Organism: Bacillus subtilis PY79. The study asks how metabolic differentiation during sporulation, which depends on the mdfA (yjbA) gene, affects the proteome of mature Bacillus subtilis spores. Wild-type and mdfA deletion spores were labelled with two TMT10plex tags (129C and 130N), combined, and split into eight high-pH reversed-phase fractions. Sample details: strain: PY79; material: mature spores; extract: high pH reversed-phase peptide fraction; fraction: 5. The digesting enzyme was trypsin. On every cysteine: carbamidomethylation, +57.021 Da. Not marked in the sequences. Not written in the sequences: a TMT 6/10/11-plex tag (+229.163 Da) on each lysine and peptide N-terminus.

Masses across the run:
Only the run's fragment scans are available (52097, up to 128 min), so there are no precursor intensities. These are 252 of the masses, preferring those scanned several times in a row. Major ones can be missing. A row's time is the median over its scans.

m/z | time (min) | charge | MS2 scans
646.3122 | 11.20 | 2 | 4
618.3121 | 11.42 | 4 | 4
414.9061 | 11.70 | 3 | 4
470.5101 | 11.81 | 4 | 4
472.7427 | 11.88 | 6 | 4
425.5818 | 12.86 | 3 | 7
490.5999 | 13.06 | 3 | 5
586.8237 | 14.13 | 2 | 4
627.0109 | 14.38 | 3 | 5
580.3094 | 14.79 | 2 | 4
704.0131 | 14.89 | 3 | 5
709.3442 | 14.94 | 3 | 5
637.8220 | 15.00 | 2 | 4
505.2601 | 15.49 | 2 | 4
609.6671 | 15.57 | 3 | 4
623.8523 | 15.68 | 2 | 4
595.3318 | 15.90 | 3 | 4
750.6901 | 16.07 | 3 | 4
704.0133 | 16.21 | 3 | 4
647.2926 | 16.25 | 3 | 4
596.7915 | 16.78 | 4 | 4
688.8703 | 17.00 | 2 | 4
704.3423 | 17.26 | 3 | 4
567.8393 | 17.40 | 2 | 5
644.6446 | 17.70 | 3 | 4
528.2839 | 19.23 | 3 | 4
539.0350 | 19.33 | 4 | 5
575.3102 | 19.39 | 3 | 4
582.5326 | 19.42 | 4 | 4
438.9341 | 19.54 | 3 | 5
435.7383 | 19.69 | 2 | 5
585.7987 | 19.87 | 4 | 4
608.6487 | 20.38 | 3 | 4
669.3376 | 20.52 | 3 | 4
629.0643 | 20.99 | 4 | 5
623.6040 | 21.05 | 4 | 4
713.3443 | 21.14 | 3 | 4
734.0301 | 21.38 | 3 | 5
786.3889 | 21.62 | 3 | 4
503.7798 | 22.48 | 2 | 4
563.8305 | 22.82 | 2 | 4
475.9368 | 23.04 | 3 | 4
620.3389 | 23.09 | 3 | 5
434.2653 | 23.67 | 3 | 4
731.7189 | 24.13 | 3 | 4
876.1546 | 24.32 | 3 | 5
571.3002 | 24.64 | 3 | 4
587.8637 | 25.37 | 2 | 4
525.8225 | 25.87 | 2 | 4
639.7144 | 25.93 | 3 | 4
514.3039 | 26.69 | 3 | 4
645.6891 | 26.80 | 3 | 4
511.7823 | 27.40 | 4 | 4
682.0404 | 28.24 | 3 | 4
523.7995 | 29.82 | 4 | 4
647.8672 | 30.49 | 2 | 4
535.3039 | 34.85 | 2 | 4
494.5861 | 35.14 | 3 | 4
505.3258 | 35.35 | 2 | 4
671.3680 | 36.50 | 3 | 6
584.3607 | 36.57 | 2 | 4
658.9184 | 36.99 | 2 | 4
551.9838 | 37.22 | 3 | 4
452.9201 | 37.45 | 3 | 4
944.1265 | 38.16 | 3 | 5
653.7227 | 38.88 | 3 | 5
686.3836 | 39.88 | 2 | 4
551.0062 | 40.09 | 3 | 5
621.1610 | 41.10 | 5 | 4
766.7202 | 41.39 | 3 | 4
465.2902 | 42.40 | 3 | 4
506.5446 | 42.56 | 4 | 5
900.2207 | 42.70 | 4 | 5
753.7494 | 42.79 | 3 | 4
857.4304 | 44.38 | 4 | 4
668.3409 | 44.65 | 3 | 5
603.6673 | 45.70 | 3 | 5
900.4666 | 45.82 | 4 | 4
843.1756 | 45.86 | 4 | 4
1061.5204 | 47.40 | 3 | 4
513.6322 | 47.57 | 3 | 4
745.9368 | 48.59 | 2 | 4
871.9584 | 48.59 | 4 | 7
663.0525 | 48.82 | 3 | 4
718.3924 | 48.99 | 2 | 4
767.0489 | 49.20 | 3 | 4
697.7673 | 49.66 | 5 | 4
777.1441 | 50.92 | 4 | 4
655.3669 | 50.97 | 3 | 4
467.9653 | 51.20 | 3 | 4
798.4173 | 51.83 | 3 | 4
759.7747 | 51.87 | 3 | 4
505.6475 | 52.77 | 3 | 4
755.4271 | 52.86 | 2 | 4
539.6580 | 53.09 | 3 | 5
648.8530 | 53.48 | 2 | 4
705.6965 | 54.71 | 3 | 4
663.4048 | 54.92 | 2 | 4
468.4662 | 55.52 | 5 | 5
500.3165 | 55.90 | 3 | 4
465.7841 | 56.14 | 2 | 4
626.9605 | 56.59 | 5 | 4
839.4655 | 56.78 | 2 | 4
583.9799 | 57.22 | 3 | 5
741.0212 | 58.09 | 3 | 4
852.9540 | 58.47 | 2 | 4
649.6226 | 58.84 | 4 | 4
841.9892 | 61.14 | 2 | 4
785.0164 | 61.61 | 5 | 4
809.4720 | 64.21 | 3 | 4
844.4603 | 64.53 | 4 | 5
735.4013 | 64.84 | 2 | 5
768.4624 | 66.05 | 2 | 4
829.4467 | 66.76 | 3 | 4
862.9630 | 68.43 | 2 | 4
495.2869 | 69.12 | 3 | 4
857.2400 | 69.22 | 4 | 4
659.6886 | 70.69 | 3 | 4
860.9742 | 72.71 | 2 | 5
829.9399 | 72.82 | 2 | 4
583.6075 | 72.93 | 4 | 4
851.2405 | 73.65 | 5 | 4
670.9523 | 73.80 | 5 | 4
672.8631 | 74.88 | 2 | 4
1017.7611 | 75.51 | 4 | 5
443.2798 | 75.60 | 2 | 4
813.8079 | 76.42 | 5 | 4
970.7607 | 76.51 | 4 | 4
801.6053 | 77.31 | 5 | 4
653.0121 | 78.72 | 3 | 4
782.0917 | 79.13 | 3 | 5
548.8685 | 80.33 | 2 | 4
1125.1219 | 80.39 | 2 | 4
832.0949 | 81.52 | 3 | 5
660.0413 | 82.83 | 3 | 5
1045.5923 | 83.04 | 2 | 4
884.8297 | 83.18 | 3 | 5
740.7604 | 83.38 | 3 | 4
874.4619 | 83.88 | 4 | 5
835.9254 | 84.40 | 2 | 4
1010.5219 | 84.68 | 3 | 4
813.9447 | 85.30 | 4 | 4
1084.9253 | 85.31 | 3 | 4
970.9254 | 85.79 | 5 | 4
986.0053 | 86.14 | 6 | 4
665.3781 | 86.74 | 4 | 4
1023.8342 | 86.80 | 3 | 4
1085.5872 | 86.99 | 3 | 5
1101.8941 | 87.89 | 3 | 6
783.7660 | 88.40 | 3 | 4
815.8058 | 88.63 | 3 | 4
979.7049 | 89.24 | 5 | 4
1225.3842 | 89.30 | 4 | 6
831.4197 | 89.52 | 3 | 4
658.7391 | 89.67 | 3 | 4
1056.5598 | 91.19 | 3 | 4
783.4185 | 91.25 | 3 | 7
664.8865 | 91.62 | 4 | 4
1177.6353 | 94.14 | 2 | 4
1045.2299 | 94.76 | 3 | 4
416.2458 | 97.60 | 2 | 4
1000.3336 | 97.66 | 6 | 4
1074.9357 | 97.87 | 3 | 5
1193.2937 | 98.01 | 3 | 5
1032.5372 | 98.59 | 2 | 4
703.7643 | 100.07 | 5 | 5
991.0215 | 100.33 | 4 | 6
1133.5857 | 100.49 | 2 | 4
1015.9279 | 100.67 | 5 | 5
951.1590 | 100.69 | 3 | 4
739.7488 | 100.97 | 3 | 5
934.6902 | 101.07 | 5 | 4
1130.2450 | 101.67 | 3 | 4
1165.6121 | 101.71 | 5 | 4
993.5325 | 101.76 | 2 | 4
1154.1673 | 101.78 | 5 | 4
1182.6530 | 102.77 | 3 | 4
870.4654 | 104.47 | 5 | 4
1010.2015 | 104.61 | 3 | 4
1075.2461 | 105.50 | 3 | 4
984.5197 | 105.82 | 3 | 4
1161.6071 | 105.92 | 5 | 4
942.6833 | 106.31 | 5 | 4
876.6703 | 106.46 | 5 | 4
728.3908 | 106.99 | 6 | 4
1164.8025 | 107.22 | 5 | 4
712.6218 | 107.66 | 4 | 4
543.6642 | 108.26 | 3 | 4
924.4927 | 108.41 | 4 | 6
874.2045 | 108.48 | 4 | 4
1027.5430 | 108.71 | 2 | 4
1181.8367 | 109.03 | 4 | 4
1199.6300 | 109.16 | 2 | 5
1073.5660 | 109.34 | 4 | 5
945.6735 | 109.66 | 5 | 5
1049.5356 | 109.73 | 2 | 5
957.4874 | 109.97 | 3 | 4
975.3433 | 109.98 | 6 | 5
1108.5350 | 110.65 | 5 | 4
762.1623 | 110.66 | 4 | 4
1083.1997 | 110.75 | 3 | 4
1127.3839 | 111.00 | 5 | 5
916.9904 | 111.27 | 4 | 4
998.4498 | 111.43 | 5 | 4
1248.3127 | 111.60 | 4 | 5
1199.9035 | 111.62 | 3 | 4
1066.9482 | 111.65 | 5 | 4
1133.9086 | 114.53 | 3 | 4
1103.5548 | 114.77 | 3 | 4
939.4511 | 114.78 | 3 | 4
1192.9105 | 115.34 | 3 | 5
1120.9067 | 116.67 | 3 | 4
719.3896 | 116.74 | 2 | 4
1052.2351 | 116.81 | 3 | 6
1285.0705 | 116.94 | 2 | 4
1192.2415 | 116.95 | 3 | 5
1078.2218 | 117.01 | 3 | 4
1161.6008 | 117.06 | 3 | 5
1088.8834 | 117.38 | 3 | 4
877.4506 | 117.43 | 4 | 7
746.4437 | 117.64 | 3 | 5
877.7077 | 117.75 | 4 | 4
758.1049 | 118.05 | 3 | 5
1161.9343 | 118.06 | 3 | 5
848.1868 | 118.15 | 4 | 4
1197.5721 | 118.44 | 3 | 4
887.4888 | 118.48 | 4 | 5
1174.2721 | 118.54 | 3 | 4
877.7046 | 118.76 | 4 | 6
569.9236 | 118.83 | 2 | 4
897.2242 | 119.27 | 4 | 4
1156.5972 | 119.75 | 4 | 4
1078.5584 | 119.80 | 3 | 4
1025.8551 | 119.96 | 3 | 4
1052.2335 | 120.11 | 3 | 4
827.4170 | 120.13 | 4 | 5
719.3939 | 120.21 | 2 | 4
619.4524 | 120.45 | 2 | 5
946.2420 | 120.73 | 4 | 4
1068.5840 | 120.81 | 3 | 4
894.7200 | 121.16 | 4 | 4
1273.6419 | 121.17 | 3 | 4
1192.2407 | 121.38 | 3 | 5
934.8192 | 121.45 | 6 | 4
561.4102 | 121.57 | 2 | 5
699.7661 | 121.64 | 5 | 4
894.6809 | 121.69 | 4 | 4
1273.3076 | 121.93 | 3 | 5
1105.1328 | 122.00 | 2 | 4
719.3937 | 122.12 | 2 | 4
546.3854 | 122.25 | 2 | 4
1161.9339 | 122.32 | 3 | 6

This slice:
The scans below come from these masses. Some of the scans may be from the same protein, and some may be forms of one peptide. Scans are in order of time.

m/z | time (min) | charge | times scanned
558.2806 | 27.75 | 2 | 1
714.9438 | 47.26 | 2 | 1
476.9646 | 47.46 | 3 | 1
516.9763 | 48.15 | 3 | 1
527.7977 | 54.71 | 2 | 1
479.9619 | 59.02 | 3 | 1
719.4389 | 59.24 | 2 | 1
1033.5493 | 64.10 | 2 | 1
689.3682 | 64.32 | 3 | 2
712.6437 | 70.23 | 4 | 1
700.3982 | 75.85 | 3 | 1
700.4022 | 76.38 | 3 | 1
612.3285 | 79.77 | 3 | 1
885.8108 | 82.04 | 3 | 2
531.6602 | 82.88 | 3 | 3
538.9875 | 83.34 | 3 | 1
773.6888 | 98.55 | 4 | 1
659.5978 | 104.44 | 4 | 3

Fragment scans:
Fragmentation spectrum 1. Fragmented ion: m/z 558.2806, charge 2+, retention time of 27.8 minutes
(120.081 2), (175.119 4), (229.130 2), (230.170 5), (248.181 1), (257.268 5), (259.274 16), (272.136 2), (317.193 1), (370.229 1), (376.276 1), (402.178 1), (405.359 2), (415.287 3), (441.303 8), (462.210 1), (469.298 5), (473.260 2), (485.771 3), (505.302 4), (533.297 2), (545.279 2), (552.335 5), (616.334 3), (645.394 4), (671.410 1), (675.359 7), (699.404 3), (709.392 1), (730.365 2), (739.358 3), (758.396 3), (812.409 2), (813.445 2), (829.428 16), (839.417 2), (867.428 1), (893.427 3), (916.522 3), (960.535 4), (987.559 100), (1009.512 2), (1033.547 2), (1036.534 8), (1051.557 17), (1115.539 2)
Proposed sequence: M[Oxidation]GVM[Oxidation]FNR (prob. 0.90)
Source protein: Succinate dehydrogenase flavoprotein subunit (sdhA, P08065)
Peak annotations:
| m/z | ion |
|---|---|
| 120.081 | imm F |
| 175.119 | y1 |
| 230.170 | cleaved tag |
| 272.136 | y2-NH3 |
| 370.229 | b2-CH4SO |
| 469.298 | b3-CH4SO |
| 505.302 | a3 |
| 533.297 | b3 |
| 616.334 | b4-CH4SO |
| 675.359 | y6-CH4SO |
| 739.358 | y6 |

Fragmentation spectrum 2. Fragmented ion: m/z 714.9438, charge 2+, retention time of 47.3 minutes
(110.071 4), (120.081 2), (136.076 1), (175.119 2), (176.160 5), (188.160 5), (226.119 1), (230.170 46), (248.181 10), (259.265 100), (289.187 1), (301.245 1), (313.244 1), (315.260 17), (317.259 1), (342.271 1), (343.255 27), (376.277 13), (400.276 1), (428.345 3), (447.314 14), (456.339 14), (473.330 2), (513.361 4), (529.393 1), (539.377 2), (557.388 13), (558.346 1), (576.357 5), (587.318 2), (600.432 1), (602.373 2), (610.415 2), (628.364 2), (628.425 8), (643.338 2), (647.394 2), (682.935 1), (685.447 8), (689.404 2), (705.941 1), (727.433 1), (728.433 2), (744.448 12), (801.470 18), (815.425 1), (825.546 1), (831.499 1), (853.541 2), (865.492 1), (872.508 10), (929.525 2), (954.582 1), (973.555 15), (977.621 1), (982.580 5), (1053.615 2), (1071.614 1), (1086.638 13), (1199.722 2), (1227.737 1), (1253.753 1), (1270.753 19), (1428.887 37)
Proposed sequence: IITAGPAEAK (prob. 0.99)
Source protein: Uncharacterized oxidoreductase YfjR (yfjR, O34969)
Peak annotations:
| m/z | ion |
|---|---|
| 226.119 | AGP internal |
| 230.170 | cleaved tag |
| 315.260 | a1 |
| 343.255 | b1 |
| 376.277 | y1 |
| 428.345 | a2 |
| 447.314 | y2 |
| 456.339 | b2 |
| 529.393 | a3 |
| 539.377 | b3-H2O |
| 557.388 | b3 |
| 558.346 | y3-H2O |
| 576.357 | y3 |
| 600.432 | a4 |
| 610.415 | b4-H2O |
| 628.425 | b4 |
| 647.394 | y4 |
| 685.447 | b5 |
| 705.941 | parent-H2O++ |
| 744.448 | y5 |
| 801.470 | y6 |
| 825.546 | a7 |
| 853.541 | b7 |
| 872.508 | y7 |
| 954.582 | a8 |
| 973.555 | y8 |
| 982.580 | b8 |
| 1053.615 | b9 |
| 1086.638 | y9 |
| 1428.887 | parent |

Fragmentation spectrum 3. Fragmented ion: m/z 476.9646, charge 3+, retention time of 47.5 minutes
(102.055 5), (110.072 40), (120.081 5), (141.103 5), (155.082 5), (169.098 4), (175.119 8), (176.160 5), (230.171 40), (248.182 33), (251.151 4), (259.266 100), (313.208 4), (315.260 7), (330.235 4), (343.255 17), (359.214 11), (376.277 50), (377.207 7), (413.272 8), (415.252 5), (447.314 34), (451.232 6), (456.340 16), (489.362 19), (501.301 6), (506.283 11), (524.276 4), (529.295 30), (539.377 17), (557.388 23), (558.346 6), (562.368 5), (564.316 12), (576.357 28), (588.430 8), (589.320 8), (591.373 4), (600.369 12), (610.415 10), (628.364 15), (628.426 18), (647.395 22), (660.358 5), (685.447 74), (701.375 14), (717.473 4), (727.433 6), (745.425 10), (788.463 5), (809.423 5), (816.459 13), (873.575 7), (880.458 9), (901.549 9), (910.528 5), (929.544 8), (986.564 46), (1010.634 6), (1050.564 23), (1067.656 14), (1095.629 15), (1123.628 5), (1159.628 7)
The same neutral mass as scan 2, in a different charge state and at about the same time. Recurring here: that scan's b2, b3, b4, b5, y1, y2, y3 and y4.
Proposed sequence: IITAGPAEAK (prob. 0.99)
Source protein: Uncharacterized oxidoreductase YfjR (yfjR, O34969)
Peak annotations:
| m/z | ion |
|---|---|
| 102.055 | imm E |
| 230.171 | cleaved tag |
| 315.260 | a1 |
| 343.255 | b1 |
| 376.277 | y1 |
| 447.314 | y2 |
| 456.340 | b2 |
| 539.377 | b3-H2O |
| 557.388 | b3 |
| 558.346 | y3-H2O |
| 576.357 | y3 |
| 610.415 | b4-H2O |
| 628.426 | b4 |
| 647.395 | y4 |
| 685.447 | b5 |
Probable second peptide in the scan: QGNVVHLFER [z=3] - y1 175.119, b2 415.252, y3 451.232, b3 529.295, y4 564.316, b4 628.364, y5 701.375, b5 727.433

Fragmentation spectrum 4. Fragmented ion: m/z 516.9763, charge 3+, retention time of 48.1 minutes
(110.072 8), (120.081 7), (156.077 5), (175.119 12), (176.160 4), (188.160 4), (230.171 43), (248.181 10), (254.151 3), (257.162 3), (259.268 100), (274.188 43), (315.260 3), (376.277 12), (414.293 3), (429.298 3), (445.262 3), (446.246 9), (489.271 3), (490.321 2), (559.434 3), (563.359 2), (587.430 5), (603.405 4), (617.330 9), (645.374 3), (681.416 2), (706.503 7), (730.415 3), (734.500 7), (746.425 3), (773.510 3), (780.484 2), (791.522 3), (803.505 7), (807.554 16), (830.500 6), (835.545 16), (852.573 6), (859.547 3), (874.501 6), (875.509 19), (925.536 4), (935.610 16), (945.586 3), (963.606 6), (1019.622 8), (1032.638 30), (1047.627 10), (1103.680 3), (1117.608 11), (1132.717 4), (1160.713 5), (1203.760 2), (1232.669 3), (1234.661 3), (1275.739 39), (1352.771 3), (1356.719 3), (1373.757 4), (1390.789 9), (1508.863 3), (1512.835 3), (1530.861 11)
Proposed sequence: TDKPFIDVR (prob. 0.99)
Source protein: Uncharacterized MFS-type transporter YwoD (ywoD, P94574)
Peak annotations:
| m/z | ion |
|---|---|
| 120.081 | imm F |
| 175.119 | y1 |
| 230.171 | cleaved tag |
| 257.162 | y2-NH3 |
| 274.188 | y2 |
| 446.246 | b2 |
| 746.425 | y6 |
| 803.505 | b3 |
| 1047.627 | b5 |
| 1103.680 | y7 |
| 1132.717 | a6 |
| 1160.713 | b6 |
| 1275.739 | b7 |

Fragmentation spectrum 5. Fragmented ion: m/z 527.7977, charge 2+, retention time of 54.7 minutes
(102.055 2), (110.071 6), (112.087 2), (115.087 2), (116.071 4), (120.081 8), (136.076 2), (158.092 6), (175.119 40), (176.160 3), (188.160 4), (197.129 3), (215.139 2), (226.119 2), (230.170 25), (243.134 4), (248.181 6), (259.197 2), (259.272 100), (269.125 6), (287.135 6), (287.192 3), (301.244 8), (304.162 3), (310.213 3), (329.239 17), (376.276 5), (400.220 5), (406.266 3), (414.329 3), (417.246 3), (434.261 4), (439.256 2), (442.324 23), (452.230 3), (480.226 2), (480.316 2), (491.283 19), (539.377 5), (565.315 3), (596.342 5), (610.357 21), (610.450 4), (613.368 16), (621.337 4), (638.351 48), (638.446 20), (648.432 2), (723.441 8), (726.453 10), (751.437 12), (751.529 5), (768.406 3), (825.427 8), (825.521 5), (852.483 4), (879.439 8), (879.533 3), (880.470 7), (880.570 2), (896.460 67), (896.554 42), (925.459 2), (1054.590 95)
Proposed sequence: GFGFIER (prob. 0.99)
Source protein: Cold shock protein CspC (cspC, P39158)
Peak annotations:
| m/z | ion |
|---|---|
| 102.055 | imm E |
| 112.087 | imm R-NH3 |
| 120.081 | imm F |
| 158.092 | y1-NH3 |
| 175.119 | y1 |
| 230.170 | cleaved tag |
| 259.197 | a1 |
| 287.135 | y2-NH3 |
| 287.192 | b1 |
| 304.162 | y2 |
| 400.220 | y3-NH3 |
| 406.266 | a2 |
| 417.246 | y3 |
| 434.261 | b2 |
| 491.283 | b3 |
| 610.357 | a4 |
| 621.337 | y5 |
| 638.351 | b4 |
| 723.441 | a5 |
| 751.437 | b5 |
| 768.406 | y6 |
| 852.483 | a6 |
| 880.470 | b6 |
| 1054.590 | parent |
Probable second peptide in the scan: VIPVIER [z=2] - b2 442.324, b3 539.377, y5 613.368, b4 638.446, y6 726.453, b5 751.529, b6 880.570

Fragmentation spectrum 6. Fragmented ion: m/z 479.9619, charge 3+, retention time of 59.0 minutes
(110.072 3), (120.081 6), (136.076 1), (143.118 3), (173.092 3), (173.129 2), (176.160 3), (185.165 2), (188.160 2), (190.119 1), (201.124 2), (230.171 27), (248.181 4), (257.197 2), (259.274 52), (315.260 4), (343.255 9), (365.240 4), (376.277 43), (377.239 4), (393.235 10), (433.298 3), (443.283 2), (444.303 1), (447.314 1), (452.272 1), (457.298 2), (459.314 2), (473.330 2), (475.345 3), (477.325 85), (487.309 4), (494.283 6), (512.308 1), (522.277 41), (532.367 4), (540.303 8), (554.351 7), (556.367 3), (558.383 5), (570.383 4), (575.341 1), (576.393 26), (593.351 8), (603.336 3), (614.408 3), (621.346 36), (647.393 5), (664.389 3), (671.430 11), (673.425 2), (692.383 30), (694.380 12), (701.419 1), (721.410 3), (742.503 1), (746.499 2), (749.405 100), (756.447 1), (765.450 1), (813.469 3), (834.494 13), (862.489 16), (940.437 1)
Proposed sequence: YEVAGLVTK (prob. 0.99)
Source protein: Succinate dehydrogenase flavoprotein subunit (sdhA, P08065)
Peak annotations:
| m/z | ion |
|---|---|
| 136.076 | imm Y |
| 173.129 | VT-CO internal |
| 201.124 | VT internal |
| 230.171 | cleaved tag |
| 365.240 | a1 |
| 376.277 | y1 |
| 393.235 | b1 |
| 459.314 | y2-H2O |
| 477.325 | y2 |
| 494.283 | a2 |
| 522.277 | b2 |
| 558.383 | y3-H2O |
| 576.393 | y3 |
| 593.351 | a3 |
| 603.336 | b3-H2O |
| 621.346 | b3 |
| 664.389 | a4 |
| 692.383 | b4 |
| 721.410 | a5 |
| 746.499 | y5 |
| 749.405 | b5 |
| 834.494 | a6 |
| 862.489 | b6 |

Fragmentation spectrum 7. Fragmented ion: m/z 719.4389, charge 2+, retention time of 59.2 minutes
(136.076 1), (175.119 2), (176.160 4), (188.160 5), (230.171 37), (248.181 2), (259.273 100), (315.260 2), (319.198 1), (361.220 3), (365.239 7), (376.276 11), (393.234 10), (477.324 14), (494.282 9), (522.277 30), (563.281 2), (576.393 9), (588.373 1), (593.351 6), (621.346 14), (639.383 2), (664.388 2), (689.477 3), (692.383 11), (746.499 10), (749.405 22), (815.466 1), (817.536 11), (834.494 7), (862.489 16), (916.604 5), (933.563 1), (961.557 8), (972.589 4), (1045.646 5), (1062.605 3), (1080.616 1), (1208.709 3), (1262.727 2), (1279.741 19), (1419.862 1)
The same neutral mass as scan 6, in a different charge state and at about the same time. The peaks in common include that scan's b3, b4, b5, b6, y1, y2, y3 and y5.
Proposed sequence: YEVAGLVTK (prob. 0.99)
Source protein: Succinate dehydrogenase flavoprotein subunit (sdhA, P08065)
Peak annotations:
| m/z | ion |
|---|---|
| 136.076 | imm Y |
| 230.171 | cleaved tag |
| 365.239 | a1 |
| 376.276 | y1 |
| 393.234 | b1 |
| 477.324 | y2 |
| 494.282 | a2 |
| 522.277 | b2 |
| 576.393 | y3 |
| 593.351 | a3 |
| 621.346 | b3 |
| 664.388 | a4 |
| 689.477 | y4 |
| 692.383 | b4 |
| 746.499 | y5 |
| 749.405 | b5 |
| 817.536 | y6 |
| 834.494 | a6 |
| 862.489 | b6 |
| 916.604 | y7 |
| 933.563 | a7 |
| 961.557 | b7 |
| 1045.646 | y8 |
| 1062.605 | b8 |

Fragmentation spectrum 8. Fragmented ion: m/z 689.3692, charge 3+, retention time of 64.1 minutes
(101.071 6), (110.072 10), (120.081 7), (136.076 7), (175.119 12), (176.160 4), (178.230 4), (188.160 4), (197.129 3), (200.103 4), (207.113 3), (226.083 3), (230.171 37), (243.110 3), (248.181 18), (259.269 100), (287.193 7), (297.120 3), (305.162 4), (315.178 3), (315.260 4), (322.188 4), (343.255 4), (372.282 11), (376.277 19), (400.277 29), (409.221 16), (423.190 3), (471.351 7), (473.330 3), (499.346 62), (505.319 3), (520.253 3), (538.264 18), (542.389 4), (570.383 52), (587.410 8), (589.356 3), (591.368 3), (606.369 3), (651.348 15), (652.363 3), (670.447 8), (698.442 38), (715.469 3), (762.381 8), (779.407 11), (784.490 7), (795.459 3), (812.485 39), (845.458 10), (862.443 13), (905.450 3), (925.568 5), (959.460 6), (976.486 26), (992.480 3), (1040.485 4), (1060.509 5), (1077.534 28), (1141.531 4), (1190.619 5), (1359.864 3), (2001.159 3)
Proposed sequence: GIVAQNLTNM[Oxidation]QIESFR (prob. 0.99)
Source protein: Succinate dehydrogenase flavoprotein subunit (sdhA, P08065)
Peak annotations:
| m/z | ion |
|---|---|
| 101.071 | imm Q |
| 120.081 | imm F |
| 175.119 | y1 |
| 200.103 | AQ internal |
| 230.171 | cleaved tag |
| 243.110 | QN internal |
| 287.193 | b1 |
| 305.162 | y2-NH3 |
| 322.188 | y2 |
| 372.282 | a2 |
| 400.277 | b2 |
| 409.221 | y3 |
| 471.351 | a3 |
| 499.346 | b3 |
| 520.253 | y4-H2O |
| 538.264 | y4 |
| 542.389 | a4 |
| 570.383 | b4 |
| 651.348 | y5 |
| 670.447 | a5 |
| 698.442 | b5 |
| 762.381 | y6-NH3 |
| 779.407 | y6 |
| 784.490 | a6 |
| 795.459 | b6-NH3 |
| 812.485 | b6 |
| 862.443 | y7-CH4SO |
| 925.568 | b7 |
| 976.486 | y8-CH4SO |
| 1040.485 | y8 |
| 1077.534 | y9-CH4SO |
| 1141.531 | y9 |
| 1190.619 | y10-CH4SO |

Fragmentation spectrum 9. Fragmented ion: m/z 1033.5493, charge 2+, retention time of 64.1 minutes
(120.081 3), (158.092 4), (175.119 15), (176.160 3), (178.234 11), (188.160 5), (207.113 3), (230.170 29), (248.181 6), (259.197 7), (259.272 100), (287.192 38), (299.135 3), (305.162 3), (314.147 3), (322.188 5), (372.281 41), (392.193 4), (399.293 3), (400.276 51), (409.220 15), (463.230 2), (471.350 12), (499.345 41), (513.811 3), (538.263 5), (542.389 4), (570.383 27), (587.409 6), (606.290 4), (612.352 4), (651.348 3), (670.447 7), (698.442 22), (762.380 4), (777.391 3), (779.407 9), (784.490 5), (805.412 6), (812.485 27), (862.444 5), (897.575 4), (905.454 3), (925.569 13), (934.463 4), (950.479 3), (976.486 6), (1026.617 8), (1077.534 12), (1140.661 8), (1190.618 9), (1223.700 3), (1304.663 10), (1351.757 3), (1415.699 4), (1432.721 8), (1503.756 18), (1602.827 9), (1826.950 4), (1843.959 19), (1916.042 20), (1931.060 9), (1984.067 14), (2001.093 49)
Same neutral mass as scan 8, at another charge and at about the same time. Recurring here: that scan's b6, b7, y1, y2, y3, y4, y5 and y6.
Proposed sequence: GIVAQNLTNM[Oxidation]QIESFR (prob. 0.99)
Source protein: Succinate dehydrogenase flavoprotein subunit (sdhA, P08065)
Peak annotations:
| m/z | ion |
|---|---|
| 120.081 | imm F |
| 158.092 | y1-NH3 |
| 175.119 | y1 |
| 230.170 | cleaved tag |
| 259.197 | a1 |
| 287.192 | b1 |
| 305.162 | y2-NH3 |
| 314.147 | AQN internal |
| 322.188 | y2 |
| 372.281 | a2 |
| 392.193 | y3-NH3 |
| 400.276 | b2 |
| 409.220 | y3 |
| 471.350 | a3 |
| 499.345 | b3 |
| 538.263 | y4 |
| 542.389 | a4 |
| 570.383 | b4 |
| 651.348 | y5 |
| 670.447 | a5 |
| 698.442 | b5 |
| 762.380 | y6-NH3 |
| 779.407 | y6 |
| 784.490 | a6 |
| 812.485 | b6 |
| 862.444 | y7-CH4SO |
| 897.575 | a7 |
| 925.569 | b7 |
| 976.486 | y8-CH4SO |
| 1026.617 | b8 |
| 1077.534 | y9-CH4SO |
| 1140.661 | b9 |
| 1190.618 | y10-CH4SO |
| 1223.700 | b10-CH4SO |
| 1304.663 | y11-CH4SO |
| 1351.757 | b11-CH4SO |
| 1432.721 | y12-CH4SO |
| 1503.756 | y13-CH4SO |
| 1602.827 | y14-CH4SO |

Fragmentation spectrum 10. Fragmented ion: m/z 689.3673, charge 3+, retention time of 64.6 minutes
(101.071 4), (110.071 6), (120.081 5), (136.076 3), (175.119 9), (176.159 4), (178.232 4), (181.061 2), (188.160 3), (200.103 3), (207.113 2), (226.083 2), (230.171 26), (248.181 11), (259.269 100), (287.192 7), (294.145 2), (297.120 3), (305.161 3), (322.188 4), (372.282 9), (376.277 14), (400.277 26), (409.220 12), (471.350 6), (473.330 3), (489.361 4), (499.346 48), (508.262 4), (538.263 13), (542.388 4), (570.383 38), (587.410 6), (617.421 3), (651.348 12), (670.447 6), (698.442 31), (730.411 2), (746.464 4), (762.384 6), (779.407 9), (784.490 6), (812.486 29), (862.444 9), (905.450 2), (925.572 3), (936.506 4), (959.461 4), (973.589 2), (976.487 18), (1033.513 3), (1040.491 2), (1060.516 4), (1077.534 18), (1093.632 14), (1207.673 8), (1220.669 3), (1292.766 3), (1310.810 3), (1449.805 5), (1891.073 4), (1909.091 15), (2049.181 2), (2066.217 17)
The same neutral mass as scan 9, at another charge and at about the same time. Shared peaks include that scan's b6, b7, y1, y2, y3, y4, y5 and y6.
Proposed sequence: GIVAQNLTNM[Oxidation]QIESFR (prob. 0.99)
Source protein: Succinate dehydrogenase flavoprotein subunit (sdhA, P08065)
Peak annotations:
| m/z | ion |
|---|---|
| 101.071 | imm Q |
| 120.081 | imm F |
| 175.119 | y1 |
| 200.103 | AQ internal |
| 230.171 | cleaved tag |
| 287.192 | b1 |
| 305.161 | y2-NH3 |
| 322.188 | y2 |
| 372.282 | a2 |
| 400.277 | b2 |
| 409.220 | y3 |
| 471.350 | a3 |
| 499.346 | b3 |
| 538.263 | y4 |
| 542.388 | a4 |
| 570.383 | b4 |
| 651.348 | y5 |
| 670.447 | a5 |
| 698.442 | b5 |
| 762.384 | y6-NH3 |
| 779.407 | y6 |
| 784.490 | a6 |
| 812.486 | b6 |
| 862.444 | y7-CH4SO |
| 925.572 | b7 |
| 976.487 | y8-CH4SO |
| 1040.491 | y8 |
| 1077.534 | y9-CH4SO |
Probable second peptide in the scan: YDKLDNIEQLK [z=3] - y1 376.277, y2 489.361, b2 508.262, y3 617.421, y4 746.464, y6 973.589, b5 1093.632, b6 1207.673, b8 1449.805

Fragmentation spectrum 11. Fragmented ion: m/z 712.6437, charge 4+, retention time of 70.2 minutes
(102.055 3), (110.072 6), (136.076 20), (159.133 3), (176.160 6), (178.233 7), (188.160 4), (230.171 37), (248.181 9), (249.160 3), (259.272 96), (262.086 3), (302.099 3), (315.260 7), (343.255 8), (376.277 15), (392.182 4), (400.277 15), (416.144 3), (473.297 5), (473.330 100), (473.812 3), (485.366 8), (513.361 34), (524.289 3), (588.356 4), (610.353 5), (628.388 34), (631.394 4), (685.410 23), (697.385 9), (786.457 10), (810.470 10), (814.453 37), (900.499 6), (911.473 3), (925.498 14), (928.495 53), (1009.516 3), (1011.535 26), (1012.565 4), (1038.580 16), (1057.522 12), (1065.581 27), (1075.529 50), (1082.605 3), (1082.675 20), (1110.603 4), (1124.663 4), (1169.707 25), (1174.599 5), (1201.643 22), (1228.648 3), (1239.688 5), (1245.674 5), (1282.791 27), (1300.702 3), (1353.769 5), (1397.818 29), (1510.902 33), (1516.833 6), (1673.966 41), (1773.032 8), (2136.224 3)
Proposed sequence: LGIN[Deamidated]GENM[Oxidation]VYLDLSHKDPK (prob. 0.99)
Source protein: Succinate dehydrogenase flavoprotein subunit (sdhA, P08065)
Peak annotations:
| m/z | ion |
|---|---|
| 102.055 | imm E |
| 110.072 | imm H |
| 136.076 | imm Y |
| 230.171 | cleaved tag |
| 262.086 | NM[Oxidation] internal |
| 302.099 | N[Deamidated]GE internal |
| 315.260 | a1 |
| 343.255 | b1 |
| 376.277 | y1 |
| 392.182 | YLD internal |
| 400.277 | b2 |
| 416.144 | N[Deamidated]GEN internal |
| 473.330 | y2 |
| 485.366 | a3 |
| 513.361 | b3 |
| 588.356 | y3 |
| 610.353 | HKD internal |
| 628.388 | b4 |
| 685.410 | b5 |
| 697.385 | SHKD internal |
| 786.457 | a6 |
| 814.453 | b6 |
| 900.499 | a7 |
| 911.473 | b7-NH3 |
| 928.495 | b7 |
| 1011.535 | b8-CH4SO |
| 1057.522 | b8-H2O |
| 1075.529 | b8 |
| 1082.675 | y5 |
| 1110.603 | y15++ |
| 1169.707 | y6 |
| 1174.599 | b9 |
| 1282.791 | y7 |
| 1397.818 | y8 |
| 1510.902 | y9 |
| 1673.966 | y10 |
| 1773.032 | y11 |

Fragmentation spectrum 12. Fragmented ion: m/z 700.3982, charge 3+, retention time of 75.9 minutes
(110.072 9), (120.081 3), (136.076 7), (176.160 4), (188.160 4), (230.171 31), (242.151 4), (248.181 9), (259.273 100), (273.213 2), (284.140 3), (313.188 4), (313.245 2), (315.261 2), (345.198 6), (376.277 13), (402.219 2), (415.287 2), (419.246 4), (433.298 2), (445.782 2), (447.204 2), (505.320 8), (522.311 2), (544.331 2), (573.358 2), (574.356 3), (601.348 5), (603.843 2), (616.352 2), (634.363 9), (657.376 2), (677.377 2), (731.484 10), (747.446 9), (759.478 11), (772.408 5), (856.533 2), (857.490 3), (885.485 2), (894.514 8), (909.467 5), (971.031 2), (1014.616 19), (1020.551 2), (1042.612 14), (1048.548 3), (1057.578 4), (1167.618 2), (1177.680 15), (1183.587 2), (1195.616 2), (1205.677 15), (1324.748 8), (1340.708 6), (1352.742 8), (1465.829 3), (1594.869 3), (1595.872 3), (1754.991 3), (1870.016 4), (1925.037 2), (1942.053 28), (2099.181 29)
Proposed sequence: DGKPWYFLEEK (prob. 0.99)
Source protein: Succinate dehydrogenase flavoprotein subunit (sdhA, P08065)
Peak annotations:
| m/z | ion |
|---|---|
| 120.081 | imm F |
| 136.076 | imm Y |
| 230.171 | cleaved tag |
| 345.198 | b1 |
| 376.277 | y1 |
| 402.219 | b2 |
| 447.204 | PWY internal |
| 505.320 | y2 |
| 616.352 | y3-H2O |
| 634.363 | y3 |
| 731.484 | a3 |
| 747.446 | y4 |
| 759.478 | b3 |
| 856.533 | b4 |
| 894.514 | y5 |
| 1014.616 | a5 |
| 1042.612 | b5 |
| 1057.578 | y6 |
| 1177.680 | a6 |
| 1205.677 | b6 |
| 1324.748 | a7 |
| 1340.708 | y8 |
| 1352.742 | b7 |
| 1465.829 | b8 |
| 1594.869 | b9 |
| 1595.872 | b9 M+1 |
| 1754.991 | y10 |
| 2099.181 | parent |

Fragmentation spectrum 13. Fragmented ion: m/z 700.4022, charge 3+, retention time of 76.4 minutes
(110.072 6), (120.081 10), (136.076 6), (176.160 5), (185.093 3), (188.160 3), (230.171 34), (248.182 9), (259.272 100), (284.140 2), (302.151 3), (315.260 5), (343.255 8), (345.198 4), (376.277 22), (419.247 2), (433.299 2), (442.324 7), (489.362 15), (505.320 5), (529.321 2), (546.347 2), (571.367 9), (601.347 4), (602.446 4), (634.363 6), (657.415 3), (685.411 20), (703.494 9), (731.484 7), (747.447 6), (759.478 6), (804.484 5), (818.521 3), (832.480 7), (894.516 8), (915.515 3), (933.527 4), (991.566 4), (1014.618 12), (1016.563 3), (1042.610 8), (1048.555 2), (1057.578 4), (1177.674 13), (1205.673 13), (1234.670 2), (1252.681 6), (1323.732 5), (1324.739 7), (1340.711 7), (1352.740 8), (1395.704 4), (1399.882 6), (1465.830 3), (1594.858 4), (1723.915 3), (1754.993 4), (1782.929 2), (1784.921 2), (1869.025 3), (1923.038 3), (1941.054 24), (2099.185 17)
The same precursor as scan 12. Recurring here: that scan's y1, y2, y3, y4, y5, y6, y8 and y10.
Proposed sequence: DGKPWYFLEEK (prob. 0.90)
Source protein: Succinate dehydrogenase flavoprotein subunit (sdhA, P08065)
Peak annotations:
| m/z | ion |
|---|---|
| 120.081 | imm F |
| 136.076 | imm Y |
| 230.171 | cleaved tag |
| 345.198 | b1 |
| 376.277 | y1 |
| 505.320 | y2 |
| 634.363 | y3 |
| 731.484 | a3 |
| 747.447 | y4 |
| 759.478 | b3 |
| 894.516 | y5 |
| 1014.618 | a5 |
| 1042.610 | b5 |
| 1057.578 | y6 |
| 1177.674 | a6 |
| 1205.673 | b6 |
| 1340.711 | y8 |
| 1352.740 | b7 |
| 1465.830 | b8 |
| 1594.858 | b9 |
| 1723.915 | b10 |
| 1754.993 | y10 |
| 2099.185 | parent |

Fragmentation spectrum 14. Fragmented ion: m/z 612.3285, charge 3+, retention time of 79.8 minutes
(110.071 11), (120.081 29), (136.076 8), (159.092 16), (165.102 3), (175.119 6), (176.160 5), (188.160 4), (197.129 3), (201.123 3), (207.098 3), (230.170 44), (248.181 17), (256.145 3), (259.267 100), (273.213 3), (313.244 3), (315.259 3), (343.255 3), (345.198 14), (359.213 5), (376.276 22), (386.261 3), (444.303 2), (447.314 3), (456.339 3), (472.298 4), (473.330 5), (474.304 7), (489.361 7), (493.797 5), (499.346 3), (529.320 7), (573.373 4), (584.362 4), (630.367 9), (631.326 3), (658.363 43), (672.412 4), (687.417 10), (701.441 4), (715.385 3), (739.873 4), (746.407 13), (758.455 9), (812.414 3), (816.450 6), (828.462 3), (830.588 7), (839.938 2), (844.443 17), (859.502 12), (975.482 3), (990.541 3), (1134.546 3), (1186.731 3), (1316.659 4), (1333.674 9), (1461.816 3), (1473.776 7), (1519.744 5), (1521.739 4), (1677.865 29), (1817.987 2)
Proposed sequence: ELGEWMTANVTVVR at M+1 (prob. 0.99)
Source protein: Succinate dehydrogenase flavoprotein subunit (sdhA, P08065)
Peak annotations:
| m/z | ion |
|---|---|
| 159.092 | imm W |
| 175.119 | y1 |
| 230.170 | cleaved tag |
| 359.213 | b1 |
| 444.303 | a2 |
| 472.298 | b2 |
| 474.304 | y4 |
| 529.320 | b3 |
| 573.373 | y5 |
| 630.367 | a4 |
| 658.363 | b4 |
| 687.417 | y6 |
| 758.455 | y7 |
| 816.450 | a5 |
| 844.443 | b5 |
| 859.502 | y8 |
| 975.482 | b6 |
| 990.541 | y9 |

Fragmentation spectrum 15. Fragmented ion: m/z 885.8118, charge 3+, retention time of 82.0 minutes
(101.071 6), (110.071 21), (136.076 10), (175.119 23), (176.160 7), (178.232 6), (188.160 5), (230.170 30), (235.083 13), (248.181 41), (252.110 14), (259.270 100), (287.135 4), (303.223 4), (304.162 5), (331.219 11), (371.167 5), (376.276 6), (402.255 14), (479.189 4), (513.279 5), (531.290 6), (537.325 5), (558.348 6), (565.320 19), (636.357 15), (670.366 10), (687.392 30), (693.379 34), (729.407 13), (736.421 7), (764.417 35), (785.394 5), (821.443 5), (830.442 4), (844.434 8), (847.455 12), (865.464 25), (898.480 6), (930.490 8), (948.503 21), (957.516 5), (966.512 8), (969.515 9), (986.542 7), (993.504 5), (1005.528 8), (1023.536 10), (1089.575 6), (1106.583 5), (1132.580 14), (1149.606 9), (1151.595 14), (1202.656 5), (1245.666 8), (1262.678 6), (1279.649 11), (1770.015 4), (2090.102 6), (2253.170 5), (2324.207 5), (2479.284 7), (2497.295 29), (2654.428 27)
Proposed sequence: TAYAGATTGQQLLYALDEQVRR at M+1 (prob. 0.99)
Source protein: Succinate dehydrogenase flavoprotein subunit (sdhA, P08065)
Peak annotations:
| m/z | ion |
|---|---|
| 101.071 | imm Q |
| 136.076 | imm Y |
| 175.119 | y1 |
| 230.170 | cleaved tag |
| 287.135 | TGQ internal |
| 303.223 | a1 |
| 331.219 | b1 |
| 402.255 | b2 |
| 513.279 | EQVR internal |
| 537.325 | a3 |
| 558.348 | y4 |
| 565.320 | b3 |
| 636.357 | b4 |
| 670.366 | y5-NH3 |
| 687.392 | y5 |
| 693.379 | b5 |
| 736.421 | a6 |
| 764.417 | b6 |
| 785.394 | y6-NH3 |
| 847.455 | b7-H2O |
| 865.464 | b7 |
| 898.480 | y7-NH3 |
| 948.503 | b8-H2O |
| 966.512 | b8 |
| 969.515 | y8-NH3 |
| 986.542 | y8 |
| 1005.528 | b9-H2O |
| 1023.536 | b9 |
| 1132.580 | y9-NH3 |
| 1149.606 | y9 |
| 1151.595 | b10 |
| 1245.666 | y10-NH3 |
| 1262.678 | y10 |
| 1279.649 | b11 |
| 2090.102 | y19 |
| 2253.170 | y20 |
| 2324.207 | b20 |
| 2654.428 | parent |

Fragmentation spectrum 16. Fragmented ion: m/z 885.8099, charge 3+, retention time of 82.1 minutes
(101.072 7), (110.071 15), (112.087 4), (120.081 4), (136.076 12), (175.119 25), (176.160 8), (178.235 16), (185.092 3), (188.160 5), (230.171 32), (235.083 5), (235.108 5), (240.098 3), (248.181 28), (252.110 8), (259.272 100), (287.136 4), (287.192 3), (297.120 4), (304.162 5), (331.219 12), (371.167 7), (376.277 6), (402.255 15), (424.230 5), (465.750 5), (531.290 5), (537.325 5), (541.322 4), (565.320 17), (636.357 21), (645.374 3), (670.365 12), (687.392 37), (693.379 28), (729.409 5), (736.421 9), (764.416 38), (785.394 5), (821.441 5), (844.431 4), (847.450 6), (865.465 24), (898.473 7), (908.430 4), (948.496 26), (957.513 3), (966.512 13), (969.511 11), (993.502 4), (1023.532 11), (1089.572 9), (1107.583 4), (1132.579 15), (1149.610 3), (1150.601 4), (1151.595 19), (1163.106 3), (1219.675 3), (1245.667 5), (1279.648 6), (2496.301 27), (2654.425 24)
Proposed sequence: TAYAGATTGQQLLYALDEQVRR at M+1 (prob. 0.99)
Source protein: Succinate dehydrogenase flavoprotein subunit (sdhA, P08065)
Peak annotations:
| m/z | ion |
|---|---|
| 101.072 | imm Q |
| 112.087 | imm R-NH3 |
| 136.076 | imm Y |
| 175.119 | y1 |
| 230.171 | cleaved tag |
| 235.108 | AY internal |
| 287.136 | TGQ internal |
| 331.219 | b1 |
| 402.255 | b2 |
| 537.325 | a3 |
| 541.322 | y4-NH3 |
| 565.320 | b3 |
| 636.357 | b4 |
| 670.365 | y5-NH3 |
| 687.392 | y5 |
| 693.379 | b5 |
| 736.421 | a6 |
| 764.416 | b6 |
| 785.394 | y6-NH3 |
| 847.450 | b7-H2O |
| 865.465 | b7 |
| 898.473 | y7-NH3 |
| 948.496 | b8-H2O |
| 966.512 | b8 |
| 969.511 | y8-NH3 |
| 1023.532 | b9 |
| 1132.579 | y9-NH3 |
| 1149.610 | y9 |
| 1151.595 | b10 |
| 1245.667 | y10-NH3 |
| 1279.648 | b11 |
| 2654.425 | parent |

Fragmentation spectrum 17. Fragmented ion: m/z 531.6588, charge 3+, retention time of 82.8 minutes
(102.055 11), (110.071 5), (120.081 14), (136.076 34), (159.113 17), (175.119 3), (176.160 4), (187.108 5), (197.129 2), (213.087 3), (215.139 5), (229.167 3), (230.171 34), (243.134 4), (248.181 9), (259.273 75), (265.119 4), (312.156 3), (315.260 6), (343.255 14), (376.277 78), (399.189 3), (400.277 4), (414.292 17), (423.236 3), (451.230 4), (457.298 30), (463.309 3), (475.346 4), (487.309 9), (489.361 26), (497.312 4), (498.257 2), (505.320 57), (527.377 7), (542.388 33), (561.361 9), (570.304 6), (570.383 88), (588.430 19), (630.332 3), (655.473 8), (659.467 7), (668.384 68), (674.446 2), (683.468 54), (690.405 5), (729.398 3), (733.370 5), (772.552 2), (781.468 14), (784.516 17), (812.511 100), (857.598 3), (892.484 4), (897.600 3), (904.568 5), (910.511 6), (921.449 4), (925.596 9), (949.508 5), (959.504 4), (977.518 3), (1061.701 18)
Proposed sequence: LGGIIEIYEK (prob. 0.99)
Source protein: Succinate dehydrogenase flavoprotein subunit (sdhA, P08065)
Peak annotations:
| m/z | ion |
|---|---|
| 102.055 | imm E |
| 136.076 | imm Y |
| 215.139 | IE-CO internal |
| 230.171 | cleaved tag |
| 243.134 | IE internal |
| 315.260 | a1 |
| 343.255 | b1 |
| 376.277 | y1 |
| 400.277 | b2 |
| 457.298 | b3 |
| 487.309 | y2-H2O |
| 505.320 | y2 |
| 542.388 | a4 |
| 570.383 | b4 |
| 655.473 | a5 |
| 668.384 | y3 |
| 683.468 | b5 |
| 781.468 | y4 |
| 784.516 | a6 |
| 812.511 | b6 |
| 897.600 | a7 |
| 910.511 | y5 |
| 925.596 | b7 |

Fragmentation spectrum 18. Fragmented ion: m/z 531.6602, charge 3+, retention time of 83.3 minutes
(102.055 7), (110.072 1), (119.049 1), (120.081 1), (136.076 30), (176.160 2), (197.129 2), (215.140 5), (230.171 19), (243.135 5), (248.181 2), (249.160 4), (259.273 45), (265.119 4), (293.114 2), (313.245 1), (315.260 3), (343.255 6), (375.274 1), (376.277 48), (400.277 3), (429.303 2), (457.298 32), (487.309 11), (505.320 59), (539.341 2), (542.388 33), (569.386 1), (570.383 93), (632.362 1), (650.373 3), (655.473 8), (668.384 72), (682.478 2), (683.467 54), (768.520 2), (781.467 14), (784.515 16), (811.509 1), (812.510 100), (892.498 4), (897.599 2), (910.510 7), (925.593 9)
The same precursor as scan 17. Shared peaks include that scan's b5, b6, b7, y1, y2, y3, y4 and y5.
Proposed sequence: LGGIIEIYEK (prob. 0.99)
Source protein: Succinate dehydrogenase flavoprotein subunit (sdhA, P08065)
Peak annotations:
| m/z | ion |
|---|---|
| 102.055 | imm E |
| 136.076 | imm Y |
| 215.140 | IE-CO internal |
| 230.171 | cleaved tag |
| 243.135 | IE internal |
| 265.119 | YE-CO internal |
| 293.114 | YE internal |
| 315.260 | a1 |
| 343.255 | b1 |
| 376.277 | y1 |
| 400.277 | b2 |
| 429.303 | a3 |
| 457.298 | b3 |
| 487.309 | y2-H2O |
| 505.320 | y2 |
| 542.388 | a4 |
| 570.383 | b4 |
| 650.373 | y3-H2O |
| 655.473 | a5 |
| 668.384 | y3 |
| 683.467 | b5 |
| 781.467 | y4 |
| 784.515 | a6 |
| 812.510 | b6 |
| 892.498 | y5-H2O |
| 897.599 | a7 |
| 910.510 | y5 |
| 925.593 | b7 |

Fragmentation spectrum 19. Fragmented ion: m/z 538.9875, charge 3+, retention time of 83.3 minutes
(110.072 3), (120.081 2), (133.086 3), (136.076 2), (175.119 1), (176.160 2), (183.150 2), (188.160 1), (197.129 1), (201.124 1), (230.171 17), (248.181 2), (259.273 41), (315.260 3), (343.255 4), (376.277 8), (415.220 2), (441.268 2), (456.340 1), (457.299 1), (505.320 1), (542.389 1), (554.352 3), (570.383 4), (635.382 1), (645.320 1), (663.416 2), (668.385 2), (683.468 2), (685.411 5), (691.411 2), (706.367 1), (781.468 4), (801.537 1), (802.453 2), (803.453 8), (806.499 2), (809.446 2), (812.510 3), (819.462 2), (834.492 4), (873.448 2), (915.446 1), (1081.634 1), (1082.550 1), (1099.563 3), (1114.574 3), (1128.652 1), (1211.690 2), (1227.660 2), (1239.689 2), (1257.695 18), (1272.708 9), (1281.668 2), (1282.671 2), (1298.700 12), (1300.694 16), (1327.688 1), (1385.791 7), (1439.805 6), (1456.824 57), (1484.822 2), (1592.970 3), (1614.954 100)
Proposed sequence: LGGIIEIYEK and a sodium ion in place of a proton (+21.982 Da), position not fixed by the fragments (prob. 0.40)
Source protein: Succinate dehydrogenase flavoprotein subunit (sdhA, P08065), if the peptide is right
Peak annotations:
| m/z | ion |
|---|---|
| 136.076 | imm Y |
| 230.171 | cleaved tag |
| 315.260 | a1 |
| 343.255 | b1 |
| 376.277 | y1 |
| 457.299 | b3 |
| 505.320 | y2 |
| 542.389 | a4 |
| 570.383 | b4 |
| 668.385 | y3 |
| 683.468 | b5 |
| 781.468 | y4 |
| 806.499 | a6 |
| 834.492 | b6 |
| 1211.690 | a9 |
| 1239.689 | b9 |
| 1272.708 | y9 |
| 1614.954 | parent |

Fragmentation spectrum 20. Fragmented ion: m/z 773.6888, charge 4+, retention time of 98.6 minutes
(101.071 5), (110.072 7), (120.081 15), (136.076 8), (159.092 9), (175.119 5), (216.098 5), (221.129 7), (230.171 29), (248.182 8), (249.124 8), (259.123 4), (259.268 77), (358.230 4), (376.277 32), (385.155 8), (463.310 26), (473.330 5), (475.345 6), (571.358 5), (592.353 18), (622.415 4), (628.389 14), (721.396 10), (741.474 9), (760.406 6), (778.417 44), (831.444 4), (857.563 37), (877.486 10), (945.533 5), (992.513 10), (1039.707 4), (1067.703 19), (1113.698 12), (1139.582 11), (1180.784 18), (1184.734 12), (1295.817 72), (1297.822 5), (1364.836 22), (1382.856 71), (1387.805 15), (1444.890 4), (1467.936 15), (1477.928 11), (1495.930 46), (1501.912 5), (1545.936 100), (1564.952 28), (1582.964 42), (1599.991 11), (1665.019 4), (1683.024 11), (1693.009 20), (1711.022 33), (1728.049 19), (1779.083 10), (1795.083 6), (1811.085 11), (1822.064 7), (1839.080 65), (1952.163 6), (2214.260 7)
Proposed sequence: QAAKPLLDSLSQQIFDVGEESK at M+1 (prob. 0.99)
Source protein: Uncharacterized oxidoreductase YfjR (yfjR, O34969)
Peak annotations:
| m/z | ion |
|---|---|
| 101.071 | imm Q |
| 120.081 | imm F |
| 216.098 | SQ internal |
| 230.171 | cleaved tag |
| 358.230 | b1 |
| 376.277 | y1 |
| 463.310 | y2 |
| 592.353 | y3 |
| 721.396 | y4 |
| 760.406 | y5-H2O |
| 778.417 | y5 |
| 857.563 | b4 |
| 877.486 | y6 |
| 992.513 | y7 |
| 1039.707 | a6 |
| 1067.703 | b6 |
| 1139.582 | y8 |
| 1180.784 | b7 |
| 1295.817 | b8 |
| 1364.836 | b9-H2O |
| 1382.856 | b9 |
| 1467.936 | a10 |
| 1477.928 | b10-H2O |
| 1495.930 | b10 |
| 1564.952 | b11-H2O |
| 1582.964 | b11 |
| 1683.024 | a12 |
| 1693.009 | b12-H2O |
| 1711.022 | b12 |
| 1811.085 | a13 |
| 1822.064 | b13-NH3 |
| 1839.080 | b13 |
| 1952.163 | b14 |
| 2214.260 | b16 |

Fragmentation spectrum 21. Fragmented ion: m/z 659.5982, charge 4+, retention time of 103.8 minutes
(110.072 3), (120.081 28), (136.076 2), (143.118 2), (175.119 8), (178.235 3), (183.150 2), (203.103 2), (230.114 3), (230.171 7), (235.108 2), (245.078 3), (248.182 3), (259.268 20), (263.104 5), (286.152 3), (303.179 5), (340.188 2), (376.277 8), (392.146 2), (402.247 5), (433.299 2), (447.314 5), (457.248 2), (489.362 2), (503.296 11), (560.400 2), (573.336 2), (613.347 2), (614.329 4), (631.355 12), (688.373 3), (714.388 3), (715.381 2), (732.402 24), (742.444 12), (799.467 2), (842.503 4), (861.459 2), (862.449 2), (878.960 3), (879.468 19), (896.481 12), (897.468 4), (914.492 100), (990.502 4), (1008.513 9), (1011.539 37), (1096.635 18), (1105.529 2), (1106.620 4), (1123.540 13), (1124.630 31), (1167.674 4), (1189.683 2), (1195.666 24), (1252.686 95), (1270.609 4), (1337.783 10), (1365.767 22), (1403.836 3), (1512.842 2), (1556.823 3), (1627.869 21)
Proposed sequence: unassigned

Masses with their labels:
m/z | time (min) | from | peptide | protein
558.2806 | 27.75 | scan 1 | M[Oxidation]GVM[Oxidation]FNR | sdhA
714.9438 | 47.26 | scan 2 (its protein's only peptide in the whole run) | IITAGPAEAK | yfjR (rests on one peptide)
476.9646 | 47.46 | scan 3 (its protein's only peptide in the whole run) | IITAGPAEAK | yfjR (rests on one peptide)
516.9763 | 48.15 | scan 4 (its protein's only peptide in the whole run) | TDKPFIDVR | ywoD (rests on one peptide)
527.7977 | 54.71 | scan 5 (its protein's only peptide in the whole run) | GFGFIER | cspC (rests on one peptide)
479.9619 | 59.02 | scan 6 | YEVAGLVTK | sdhA
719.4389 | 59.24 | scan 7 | YEVAGLVTK | sdhA
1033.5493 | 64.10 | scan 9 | GIVAQNLTNM[Oxidation]QIESFR | sdhA
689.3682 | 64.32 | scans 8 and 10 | GIVAQNLTNM[Oxidation]QIESFR | sdhA
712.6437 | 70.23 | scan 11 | LGIN[Deamidated]GENM[Oxidation]VYLDLSHKDPK | sdhA
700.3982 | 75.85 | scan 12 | DGKPWYFLEEK | sdhA
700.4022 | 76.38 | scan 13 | DGKPWYFLEEK | sdhA
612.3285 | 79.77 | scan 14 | ELGEWMTANVTVVR at M+1 | sdhA
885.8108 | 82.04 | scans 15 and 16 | TAYAGATTGQQLLYALDEQVRR at M+1 | sdhA
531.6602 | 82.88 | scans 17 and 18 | LGGIIEIYEK | sdhA
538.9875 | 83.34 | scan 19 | LGGIIEIYEK, carrying a sodium ion in place of a proton (+21.982 Da) at an undetermined site (only a guess) | sdhA, if the peptide is right
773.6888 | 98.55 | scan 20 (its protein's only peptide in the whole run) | QAAKPLLDSLSQQIFDVGEESK at M+1 | yfjR (rests on one peptide)
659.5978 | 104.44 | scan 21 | unknown | -

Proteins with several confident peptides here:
- Scans 1, 6, 7, 8, 9, 10, 11, 12, 13, 14, 15, 16, 17 and 18: 8 peptides of Succinate dehydrogenase flavoprotein subunit (sdhA, P08065). These scans cover residues 99-105, 124-154, 173-188, 265-275, 301-319, 325-334 and 454-467 of its 586 residues. Scan 19 may belong here too.
- Scans 2, 3 and 20: 2 peptides of Uncharacterized oxidoreductase YfjR (yfjR, O34969). These scans cover residues 134-165 of its 286 residues.